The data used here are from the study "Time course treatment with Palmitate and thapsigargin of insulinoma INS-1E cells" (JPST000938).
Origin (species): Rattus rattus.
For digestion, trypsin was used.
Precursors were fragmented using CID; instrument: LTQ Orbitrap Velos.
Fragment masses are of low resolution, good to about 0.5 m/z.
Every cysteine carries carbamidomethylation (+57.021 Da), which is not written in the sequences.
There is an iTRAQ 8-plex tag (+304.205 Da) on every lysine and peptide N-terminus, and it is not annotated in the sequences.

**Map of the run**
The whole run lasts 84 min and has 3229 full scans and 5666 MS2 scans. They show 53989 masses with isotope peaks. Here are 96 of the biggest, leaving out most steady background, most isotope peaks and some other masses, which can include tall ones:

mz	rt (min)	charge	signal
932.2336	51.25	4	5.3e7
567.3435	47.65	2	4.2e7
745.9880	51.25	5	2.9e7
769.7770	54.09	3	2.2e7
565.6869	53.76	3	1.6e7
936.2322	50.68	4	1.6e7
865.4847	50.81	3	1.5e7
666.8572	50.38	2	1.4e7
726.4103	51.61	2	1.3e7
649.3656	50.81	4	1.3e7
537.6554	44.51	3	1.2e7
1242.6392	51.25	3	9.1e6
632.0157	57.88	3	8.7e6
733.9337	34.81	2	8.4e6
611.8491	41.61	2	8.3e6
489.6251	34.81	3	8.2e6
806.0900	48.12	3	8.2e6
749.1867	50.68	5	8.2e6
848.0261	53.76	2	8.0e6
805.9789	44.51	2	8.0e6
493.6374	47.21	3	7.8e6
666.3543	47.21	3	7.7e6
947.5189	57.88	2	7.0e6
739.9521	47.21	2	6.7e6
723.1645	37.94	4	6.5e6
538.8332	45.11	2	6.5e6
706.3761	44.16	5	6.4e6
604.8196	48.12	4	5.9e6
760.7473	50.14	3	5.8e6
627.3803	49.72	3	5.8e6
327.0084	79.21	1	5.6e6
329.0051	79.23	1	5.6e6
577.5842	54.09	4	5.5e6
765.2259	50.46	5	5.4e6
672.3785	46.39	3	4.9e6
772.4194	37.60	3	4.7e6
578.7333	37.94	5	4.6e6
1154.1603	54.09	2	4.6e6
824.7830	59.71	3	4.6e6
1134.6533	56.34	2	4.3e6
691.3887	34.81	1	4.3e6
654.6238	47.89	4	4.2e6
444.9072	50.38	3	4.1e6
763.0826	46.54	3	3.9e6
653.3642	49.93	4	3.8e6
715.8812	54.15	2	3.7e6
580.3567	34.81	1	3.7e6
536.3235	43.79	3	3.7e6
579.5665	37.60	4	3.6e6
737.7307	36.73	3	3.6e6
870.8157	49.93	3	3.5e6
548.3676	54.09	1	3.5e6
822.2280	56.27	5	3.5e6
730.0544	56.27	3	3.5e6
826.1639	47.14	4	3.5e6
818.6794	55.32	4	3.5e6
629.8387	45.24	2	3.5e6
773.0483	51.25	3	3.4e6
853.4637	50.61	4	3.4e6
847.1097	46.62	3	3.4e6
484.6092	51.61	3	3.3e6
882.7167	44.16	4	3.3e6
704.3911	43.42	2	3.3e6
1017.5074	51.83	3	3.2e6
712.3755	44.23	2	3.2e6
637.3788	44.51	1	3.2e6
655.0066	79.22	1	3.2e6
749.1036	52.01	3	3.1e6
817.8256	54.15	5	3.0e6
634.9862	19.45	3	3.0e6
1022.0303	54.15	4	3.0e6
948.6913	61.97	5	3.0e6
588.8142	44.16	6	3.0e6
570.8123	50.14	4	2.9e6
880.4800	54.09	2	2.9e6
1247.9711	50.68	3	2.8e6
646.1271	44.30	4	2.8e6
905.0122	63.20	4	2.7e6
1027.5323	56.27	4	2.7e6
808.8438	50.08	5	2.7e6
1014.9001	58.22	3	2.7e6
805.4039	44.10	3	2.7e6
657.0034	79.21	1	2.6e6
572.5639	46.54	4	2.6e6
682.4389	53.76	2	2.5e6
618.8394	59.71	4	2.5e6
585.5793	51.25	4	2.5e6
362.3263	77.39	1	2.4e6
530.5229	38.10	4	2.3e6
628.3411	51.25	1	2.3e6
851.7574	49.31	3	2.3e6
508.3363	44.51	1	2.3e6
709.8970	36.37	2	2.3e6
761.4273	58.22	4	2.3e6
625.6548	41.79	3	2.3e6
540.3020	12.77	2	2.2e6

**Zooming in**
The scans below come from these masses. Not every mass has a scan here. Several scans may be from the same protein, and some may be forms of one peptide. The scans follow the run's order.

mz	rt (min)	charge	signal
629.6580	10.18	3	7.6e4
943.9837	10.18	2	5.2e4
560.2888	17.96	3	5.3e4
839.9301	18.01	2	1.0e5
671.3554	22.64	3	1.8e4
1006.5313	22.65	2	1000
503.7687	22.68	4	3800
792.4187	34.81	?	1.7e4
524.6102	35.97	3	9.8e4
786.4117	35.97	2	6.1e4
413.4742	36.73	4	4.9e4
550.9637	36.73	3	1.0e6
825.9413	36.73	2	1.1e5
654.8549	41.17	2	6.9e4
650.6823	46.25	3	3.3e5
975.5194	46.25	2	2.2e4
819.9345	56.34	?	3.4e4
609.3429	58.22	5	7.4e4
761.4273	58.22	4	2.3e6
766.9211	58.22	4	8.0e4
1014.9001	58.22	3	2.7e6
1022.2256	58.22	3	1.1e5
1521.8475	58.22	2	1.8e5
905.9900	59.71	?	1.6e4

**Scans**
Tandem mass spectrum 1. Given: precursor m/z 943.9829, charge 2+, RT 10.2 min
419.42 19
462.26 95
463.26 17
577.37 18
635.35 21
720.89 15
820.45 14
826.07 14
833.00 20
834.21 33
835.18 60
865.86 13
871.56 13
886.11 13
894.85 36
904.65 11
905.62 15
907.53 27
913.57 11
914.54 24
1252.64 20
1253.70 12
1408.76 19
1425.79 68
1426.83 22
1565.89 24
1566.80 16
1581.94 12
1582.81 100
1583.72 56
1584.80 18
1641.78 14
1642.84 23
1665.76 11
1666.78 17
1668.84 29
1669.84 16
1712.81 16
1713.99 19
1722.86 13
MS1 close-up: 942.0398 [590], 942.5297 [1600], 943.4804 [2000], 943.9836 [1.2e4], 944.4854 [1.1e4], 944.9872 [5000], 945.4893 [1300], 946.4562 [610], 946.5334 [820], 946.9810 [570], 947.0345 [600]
Top hit: NSEKNEDSEAR, near certain, 99%
From: tRNA 4-demethylwyosine synthase (AdoMet-dependent) (Tyw1, A0ABZ3NNP0, Rattus norvegicus)
Peak annotations: y4 462.26; b7 1425.79; b7 13C 1426.83; b3 635.35; y8 1252.64; b1 419.42; b7-NH3 1408.76; b10 13C 1713.99; y5 577.37; y4 13C 463.26; b10 1712.81; b9 1641.78; y7 820.45; y8 13C 1253.70

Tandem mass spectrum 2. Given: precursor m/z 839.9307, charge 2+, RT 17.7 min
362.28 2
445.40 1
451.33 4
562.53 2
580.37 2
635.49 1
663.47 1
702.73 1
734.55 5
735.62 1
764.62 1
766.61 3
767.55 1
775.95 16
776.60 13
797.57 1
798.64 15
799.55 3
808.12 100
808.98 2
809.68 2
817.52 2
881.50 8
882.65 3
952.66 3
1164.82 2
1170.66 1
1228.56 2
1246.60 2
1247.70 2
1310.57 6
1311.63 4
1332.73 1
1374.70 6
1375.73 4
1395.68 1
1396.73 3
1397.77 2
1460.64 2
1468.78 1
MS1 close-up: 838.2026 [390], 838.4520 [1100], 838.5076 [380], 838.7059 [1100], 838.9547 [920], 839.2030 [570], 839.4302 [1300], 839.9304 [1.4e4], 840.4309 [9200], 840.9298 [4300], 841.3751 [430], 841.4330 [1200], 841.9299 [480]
Top hit: GM[Oxidation]GSLDAM[Oxidation]EK, very likely, 85%
From: Inosine-5'-monophosphate dehydrogenase 1 (Impdh1, D3ZLZ7, Rattus norvegicus)
Peak annotations: y4 798.64; b6 881.50; y1 451.33; y4 13C 799.55; b7 952.66; b6 13C 882.65; b5 766.61; b1 362.28; b9 1228.56; y2 580.37; b5 13C 767.55

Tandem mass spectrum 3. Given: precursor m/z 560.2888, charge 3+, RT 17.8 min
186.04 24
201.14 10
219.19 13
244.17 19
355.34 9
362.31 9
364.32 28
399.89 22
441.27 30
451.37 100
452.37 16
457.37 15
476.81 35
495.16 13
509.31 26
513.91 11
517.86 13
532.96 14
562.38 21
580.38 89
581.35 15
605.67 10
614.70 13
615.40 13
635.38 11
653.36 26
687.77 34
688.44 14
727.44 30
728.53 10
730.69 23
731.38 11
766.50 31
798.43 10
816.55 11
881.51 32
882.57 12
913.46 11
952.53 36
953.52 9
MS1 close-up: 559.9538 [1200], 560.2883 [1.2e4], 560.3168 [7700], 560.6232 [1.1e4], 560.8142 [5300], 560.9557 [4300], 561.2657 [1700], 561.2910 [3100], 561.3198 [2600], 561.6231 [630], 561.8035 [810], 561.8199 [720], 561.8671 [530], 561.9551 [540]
The same neutral mass as scan 2, in a different charge state and at about the same time. The peaks in common include that scan's b1, b5, b6, b7, y1, y2 and y4.
Top hit: GM[Oxidation]GSLDAM[Oxidation]EK, near certain, 99%
From: Inosine-5'-monophosphate dehydrogenase 1 (Impdh1, D3ZLZ7, Rattus norvegicus)
Peak annotations: y1 451.37; y2 580.38; b7 952.53; b7^2+ 476.81; b6 881.51; b5 766.50; y3 727.44; b6^2+ 441.27; y3^2+ 364.32; b4 653.36; b2 509.31; y4^2+ 399.89; y2-H2O 562.38; y1 13C 452.37; y5^2+ 457.37; y2 13C 581.35; b9^2+ 614.70; b6 13C 882.57; b4-H2O 635.38; y6^2+ 513.91; y5 913.46; y4 798.43; y3 13C 728.53; b1 362.31; b7 13C 953.52

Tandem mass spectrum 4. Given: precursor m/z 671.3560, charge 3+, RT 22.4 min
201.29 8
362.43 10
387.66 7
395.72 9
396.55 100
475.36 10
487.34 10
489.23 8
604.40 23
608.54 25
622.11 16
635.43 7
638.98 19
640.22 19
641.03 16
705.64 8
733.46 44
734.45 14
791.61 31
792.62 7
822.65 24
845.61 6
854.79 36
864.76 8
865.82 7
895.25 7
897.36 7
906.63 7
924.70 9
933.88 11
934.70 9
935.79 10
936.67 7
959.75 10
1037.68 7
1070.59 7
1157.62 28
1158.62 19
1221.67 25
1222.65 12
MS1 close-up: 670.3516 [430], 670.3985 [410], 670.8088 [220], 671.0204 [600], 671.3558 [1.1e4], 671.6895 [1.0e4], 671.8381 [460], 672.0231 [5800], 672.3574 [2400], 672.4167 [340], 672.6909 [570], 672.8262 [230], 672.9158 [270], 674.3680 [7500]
Top hit: GLEEPEM[Oxidation]DPKSR, near certain, 99%
From: Heterogeneous nuclear ribonucleoprotein U-like 2 (Hnrnpul2, D4ABT8, Rattus norvegicus)
Peak annotations: y4^2+ 396.55; b4 733.46; y4 791.61; b8 1221.67; b3 604.40; b4 13C 734.45; b8 13C 1222.65; b2 475.36; b1 362.43; b6 959.75; y4 13C 792.62; y5 906.63

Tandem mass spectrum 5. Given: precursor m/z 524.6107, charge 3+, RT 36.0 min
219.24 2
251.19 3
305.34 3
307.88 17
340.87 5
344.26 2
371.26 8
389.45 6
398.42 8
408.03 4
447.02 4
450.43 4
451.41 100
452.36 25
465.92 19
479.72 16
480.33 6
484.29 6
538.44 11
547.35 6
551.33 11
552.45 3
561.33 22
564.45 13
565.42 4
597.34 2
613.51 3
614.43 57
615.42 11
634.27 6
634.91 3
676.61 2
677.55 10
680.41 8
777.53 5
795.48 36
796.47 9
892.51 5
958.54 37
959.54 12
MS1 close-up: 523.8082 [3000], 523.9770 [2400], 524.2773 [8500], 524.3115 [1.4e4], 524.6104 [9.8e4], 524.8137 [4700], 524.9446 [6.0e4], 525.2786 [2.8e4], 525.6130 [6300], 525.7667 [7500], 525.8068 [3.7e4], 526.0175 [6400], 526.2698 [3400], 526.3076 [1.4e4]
Top hit: M[Oxidation]VEDYYK, near certain, 98%
From: Plexin-B2 (Plxnb2, A6K7K6, Rattus norvegicus)
Peak annotations: y1 451.41; y2 614.43; b5 958.54; b4 795.48; y2^2+ 307.88; b5^2+ 479.72; b5 13C 959.54; y2 13C 615.42; b2 551.33; b4 13C 796.47; b4^2+ 398.42; b3 680.41; y4 892.51; y3 777.53; y4^2+ 447.02; b2 13C 552.45; y2-NH3 597.34

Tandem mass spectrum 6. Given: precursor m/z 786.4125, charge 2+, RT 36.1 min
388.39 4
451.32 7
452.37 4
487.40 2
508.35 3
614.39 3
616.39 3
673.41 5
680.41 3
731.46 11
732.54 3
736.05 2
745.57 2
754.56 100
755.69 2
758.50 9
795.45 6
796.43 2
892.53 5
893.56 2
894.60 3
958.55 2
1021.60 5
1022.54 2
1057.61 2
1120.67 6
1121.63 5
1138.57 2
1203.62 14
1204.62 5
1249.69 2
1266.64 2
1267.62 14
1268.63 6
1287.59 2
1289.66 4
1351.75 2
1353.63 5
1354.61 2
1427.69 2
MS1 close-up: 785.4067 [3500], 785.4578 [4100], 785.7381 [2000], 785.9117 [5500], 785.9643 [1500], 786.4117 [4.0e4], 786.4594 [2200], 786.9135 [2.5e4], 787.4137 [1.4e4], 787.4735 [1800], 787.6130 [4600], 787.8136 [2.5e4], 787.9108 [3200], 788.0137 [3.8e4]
Same neutral mass as scan 5, in a different charge state and at about the same time. The peaks in common include that scan's b3, b4, b5, y1, y2 and y4.
Top hit: M[Oxidation]VEDYYK, very likely, 90%
From: Plexin-B2 (Plxnb2, A6K7K6, Rattus norvegicus)
Peak annotations: y1 451.32; y6 1120.67; b4 795.45; y4 892.53; y5 1021.60; y2 614.39; b3 680.41; b5 958.55; y4 13C 893.56; b4 13C 796.43; y5 13C 1022.54

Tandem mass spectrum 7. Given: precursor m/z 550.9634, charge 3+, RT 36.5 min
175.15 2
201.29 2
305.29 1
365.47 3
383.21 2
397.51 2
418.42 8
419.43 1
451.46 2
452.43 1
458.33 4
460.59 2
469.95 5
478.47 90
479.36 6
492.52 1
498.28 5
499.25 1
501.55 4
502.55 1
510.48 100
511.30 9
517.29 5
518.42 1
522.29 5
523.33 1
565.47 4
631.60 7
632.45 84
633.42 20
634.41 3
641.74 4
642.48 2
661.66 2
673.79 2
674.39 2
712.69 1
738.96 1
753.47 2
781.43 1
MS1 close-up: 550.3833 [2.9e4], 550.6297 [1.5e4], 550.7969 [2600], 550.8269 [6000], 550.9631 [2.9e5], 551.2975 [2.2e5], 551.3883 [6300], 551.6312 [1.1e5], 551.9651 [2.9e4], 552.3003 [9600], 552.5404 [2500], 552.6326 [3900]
Top hit: LVDPERDM[Oxidation]SLR, near certain, 98%
From: Caprin-1 (Caprin1, Q5M9G3, Rattus norvegicus)
Peak annotations: y8^2+ 510.48; b3 632.45; b3 13C 633.42; b1 418.42; b2 517.29; y4 522.29; b7^2+ 565.47; y6^2+ 397.51; y4 13C 523.33; b2 13C 518.42; b1 13C 419.43

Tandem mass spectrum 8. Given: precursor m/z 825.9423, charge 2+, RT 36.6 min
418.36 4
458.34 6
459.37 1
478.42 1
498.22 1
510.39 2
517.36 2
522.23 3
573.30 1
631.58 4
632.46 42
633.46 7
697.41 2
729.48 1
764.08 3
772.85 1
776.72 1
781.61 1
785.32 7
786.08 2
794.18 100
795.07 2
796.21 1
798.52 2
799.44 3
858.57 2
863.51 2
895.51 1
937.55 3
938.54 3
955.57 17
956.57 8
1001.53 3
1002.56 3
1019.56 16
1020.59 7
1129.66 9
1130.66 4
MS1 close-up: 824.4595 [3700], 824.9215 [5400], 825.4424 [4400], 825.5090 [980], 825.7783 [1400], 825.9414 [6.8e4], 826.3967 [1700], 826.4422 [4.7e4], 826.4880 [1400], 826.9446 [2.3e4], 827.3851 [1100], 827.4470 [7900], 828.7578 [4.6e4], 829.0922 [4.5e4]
Same neutral mass as scan 7, in a different charge state and at about the same time. The peaks in common include that scan's b1, b2, b3 and y4.
Top hit: LVDPERDM[Oxidation]SLR, near certain, 99%
From: Caprin-1 (Caprin1, Q5M9G3, Rattus norvegicus)
Peak annotations: b3 632.46; y8 1019.56; b7 1129.66; b3 13C 633.46; y8 13C 1020.59; b1 418.36; b7 13C 1130.66; y4 522.23; y8-H2O 1001.53; b2 517.36; b5 858.57; b4 729.48

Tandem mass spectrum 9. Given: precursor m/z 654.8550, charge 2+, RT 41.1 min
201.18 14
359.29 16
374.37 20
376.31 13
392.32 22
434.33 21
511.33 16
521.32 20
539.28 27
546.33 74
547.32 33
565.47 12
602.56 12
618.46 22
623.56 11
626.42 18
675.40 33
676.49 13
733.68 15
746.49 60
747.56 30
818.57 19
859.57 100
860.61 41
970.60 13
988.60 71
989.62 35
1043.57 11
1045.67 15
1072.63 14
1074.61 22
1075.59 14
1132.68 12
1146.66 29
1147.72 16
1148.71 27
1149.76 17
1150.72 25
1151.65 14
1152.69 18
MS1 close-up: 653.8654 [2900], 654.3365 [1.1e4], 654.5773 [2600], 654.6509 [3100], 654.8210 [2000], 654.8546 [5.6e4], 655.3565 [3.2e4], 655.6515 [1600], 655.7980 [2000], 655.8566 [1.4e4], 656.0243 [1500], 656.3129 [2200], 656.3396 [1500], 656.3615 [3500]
Top hit: unidentified

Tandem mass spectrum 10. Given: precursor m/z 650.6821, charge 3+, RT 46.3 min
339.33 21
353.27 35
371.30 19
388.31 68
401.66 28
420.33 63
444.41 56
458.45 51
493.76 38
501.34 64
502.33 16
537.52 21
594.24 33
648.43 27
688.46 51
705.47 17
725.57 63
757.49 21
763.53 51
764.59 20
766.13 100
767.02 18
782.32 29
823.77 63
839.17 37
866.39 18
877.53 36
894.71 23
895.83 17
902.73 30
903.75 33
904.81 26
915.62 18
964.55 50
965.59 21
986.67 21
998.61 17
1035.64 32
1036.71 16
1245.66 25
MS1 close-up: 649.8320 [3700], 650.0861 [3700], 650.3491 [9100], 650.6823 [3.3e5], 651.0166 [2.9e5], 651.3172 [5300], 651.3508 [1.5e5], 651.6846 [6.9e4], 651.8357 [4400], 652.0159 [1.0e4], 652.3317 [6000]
Top hit: DREPLASNDFLGGVR, near certain, 99%
From: Synaptotagmin-like protein 4 (Sytl4, Q8VHQ7, Rattus norvegicus)
Peak annotations: y14^2+ 766.13; y4 388.31; y5 501.34; b1 420.33; b10^2+ 725.57; b5^2+ 458.45; y7 763.53; y9 964.55; b6^2+ 493.76; b13^2+ 839.17; y8 877.53; b3^2+ 353.27; b8^2+ 594.24; y10 1035.64; b11^2+ 782.32; b4^2+ 401.66; y6 648.43; y12 1245.66; y9 13C 965.59; b7^2+ 537.52; b6 986.67; y7 13C 764.59; y4-NH3 371.30; b5 915.62; b3 705.47; y5 13C 502.33; y10 13C 1036.71

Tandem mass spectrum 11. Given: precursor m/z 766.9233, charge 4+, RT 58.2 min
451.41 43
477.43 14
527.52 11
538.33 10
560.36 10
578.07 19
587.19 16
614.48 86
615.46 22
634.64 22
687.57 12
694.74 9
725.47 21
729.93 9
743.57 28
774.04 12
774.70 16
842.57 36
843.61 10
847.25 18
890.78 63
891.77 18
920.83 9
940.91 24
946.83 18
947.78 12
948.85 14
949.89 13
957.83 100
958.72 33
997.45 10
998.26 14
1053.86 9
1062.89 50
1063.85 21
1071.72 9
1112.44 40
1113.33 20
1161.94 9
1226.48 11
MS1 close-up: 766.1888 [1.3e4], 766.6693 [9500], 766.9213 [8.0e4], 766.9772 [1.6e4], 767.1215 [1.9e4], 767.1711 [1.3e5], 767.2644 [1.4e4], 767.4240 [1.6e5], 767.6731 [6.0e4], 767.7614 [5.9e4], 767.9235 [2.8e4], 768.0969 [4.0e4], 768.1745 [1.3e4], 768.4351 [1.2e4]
Top hit: ATPLSPTVTLSM[Oxidation]SADVPLVVEYK with a sodium ion in place of a proton (+21.982 Da) (unlocalised), very likely, 85%
From: Proliferating cell nuclear antigen (Pcna, P04961, Rattus norvegicus)
Peak annotations: b16^2+ 957.83; y2 614.48; y13^2+ 890.78; b18^2+ 1062.89; y1 451.41; b19^2+ 1112.44; y4 842.57; y3 743.57; y2 13C 615.46; y3-H2O 725.47; y12^2+ 847.25; b5 774.70; b2 477.43; b4 687.57; b21^2+ 1226.48; y4 13C 843.61; y9^2+ 694.74; b8 1071.72; b18-H2O^2+ or b8-H2O 1053.86; b20^2+ 1161.94

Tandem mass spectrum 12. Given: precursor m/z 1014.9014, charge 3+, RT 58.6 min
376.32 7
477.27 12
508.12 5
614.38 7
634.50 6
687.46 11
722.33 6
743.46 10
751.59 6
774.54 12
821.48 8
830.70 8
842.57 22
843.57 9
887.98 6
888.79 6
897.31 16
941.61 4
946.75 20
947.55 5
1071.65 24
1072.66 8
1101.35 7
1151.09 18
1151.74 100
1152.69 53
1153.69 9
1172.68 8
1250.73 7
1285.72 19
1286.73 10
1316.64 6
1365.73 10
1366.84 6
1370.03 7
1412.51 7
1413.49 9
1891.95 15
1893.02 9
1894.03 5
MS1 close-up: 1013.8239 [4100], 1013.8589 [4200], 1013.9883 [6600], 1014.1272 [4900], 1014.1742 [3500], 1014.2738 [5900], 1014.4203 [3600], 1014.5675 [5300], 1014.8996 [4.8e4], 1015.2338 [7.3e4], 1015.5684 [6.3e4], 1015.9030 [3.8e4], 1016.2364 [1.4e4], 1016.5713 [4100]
Relative to scan 11, this peptide measures about 21.98 Da lighter. The peaks in common include that scan's b2, b4, b5, b8, y2, y3 and y4. Shifted by that mass, divided by the ion's charge: scan 11's b16^2+ to 946.75, b19^2+ to 1101.35, b20^2+ to 1151.09.
Top hit: ATPLSPTVTLSM[Oxidation]SADVPLVVEYK, near certain, 99%
From: Proliferating cell nuclear antigen (Pcna, P04961, Rattus norvegicus)
Peak annotations: y7 1151.74; y7 13C 1152.69; b8 1071.65; y4 842.57; b16^2+ 946.75; b10 1285.72; b20^2+ 1151.09; b15^2+ 897.31; b16 1891.95; b2 477.27; b5 774.54; b4 687.46; b10 13C 1286.73; y9 1365.73; y3 743.46; b16 13C 1893.02; b9 1172.68; b14-H2O^2+ 830.70; b8 13C 1072.66; b1 376.32; y2 614.38; b19^2+ 1101.35; y8 1250.73; y9 13C 1366.84; b15-H2O^2+ 887.98; b12-H2O^2+ 751.59; y5 941.61

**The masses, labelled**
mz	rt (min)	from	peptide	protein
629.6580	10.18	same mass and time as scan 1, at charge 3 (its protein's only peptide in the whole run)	NSEKNEDSEAR	Tyw1 (rests on one peptide)
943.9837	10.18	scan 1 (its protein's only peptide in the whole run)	NSEKNEDSEAR	Tyw1 (rests on one peptide)
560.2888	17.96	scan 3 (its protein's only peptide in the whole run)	GM[Oxidation]GSLDAM[Oxidation]EK	Impdh1 (rests on one peptide)
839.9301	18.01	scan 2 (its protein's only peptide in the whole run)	GM[Oxidation]GSLDAM[Oxidation]EK	Impdh1 (rests on one peptide)
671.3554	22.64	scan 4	GLEEPEM[Oxidation]DPKSR	Hnrnpul2
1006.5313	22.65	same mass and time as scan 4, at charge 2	GLEEPEM[Oxidation]DPKSR	Hnrnpul2
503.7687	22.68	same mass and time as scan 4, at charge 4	GLEEPEM[Oxidation]DPKSR	Hnrnpul2
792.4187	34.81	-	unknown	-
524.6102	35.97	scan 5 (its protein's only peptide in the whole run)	M[Oxidation]VEDYYK	Plxnb2 (rests on one peptide)
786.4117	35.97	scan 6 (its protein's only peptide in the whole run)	M[Oxidation]VEDYYK	Plxnb2 (rests on one peptide)
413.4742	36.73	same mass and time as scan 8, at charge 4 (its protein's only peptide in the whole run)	LVDPERDM[Oxidation]SLR	Caprin1 (rests on one peptide)
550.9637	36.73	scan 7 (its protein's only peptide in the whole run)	LVDPERDM[Oxidation]SLR	Caprin1 (rests on one peptide)
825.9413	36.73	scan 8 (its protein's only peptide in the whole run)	LVDPERDM[Oxidation]SLR	Caprin1 (rests on one peptide)
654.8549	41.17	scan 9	unknown	-
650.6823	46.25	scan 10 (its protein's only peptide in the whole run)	DREPLASNDFLGGVR	Sytl4 (rests on one peptide)
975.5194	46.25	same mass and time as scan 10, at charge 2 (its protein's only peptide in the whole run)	DREPLASNDFLGGVR	Sytl4 (rests on one peptide)
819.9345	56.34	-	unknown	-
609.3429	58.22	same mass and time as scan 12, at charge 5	ATPLSPTVTLSM[Oxidation]SADVPLVVEYK	Pcna
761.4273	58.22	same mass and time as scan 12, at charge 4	ATPLSPTVTLSM[Oxidation]SADVPLVVEYK	Pcna
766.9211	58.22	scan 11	ATPLSPTVTLSM[Oxidation]SADVPLVVEYK with a sodium ion in place of a proton (+21.982 Da); the site is not settled	Pcna
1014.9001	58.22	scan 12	ATPLSPTVTLSM[Oxidation]SADVPLVVEYK	Pcna
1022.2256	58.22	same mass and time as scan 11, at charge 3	ATPLSPTVTLSM[Oxidation]SADVPLVVEYK plus a sodium ion in place of a proton (+21.982 Da), site not determined	Pcna
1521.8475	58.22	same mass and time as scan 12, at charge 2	ATPLSPTVTLSM[Oxidation]SADVPLVVEYK	Pcna
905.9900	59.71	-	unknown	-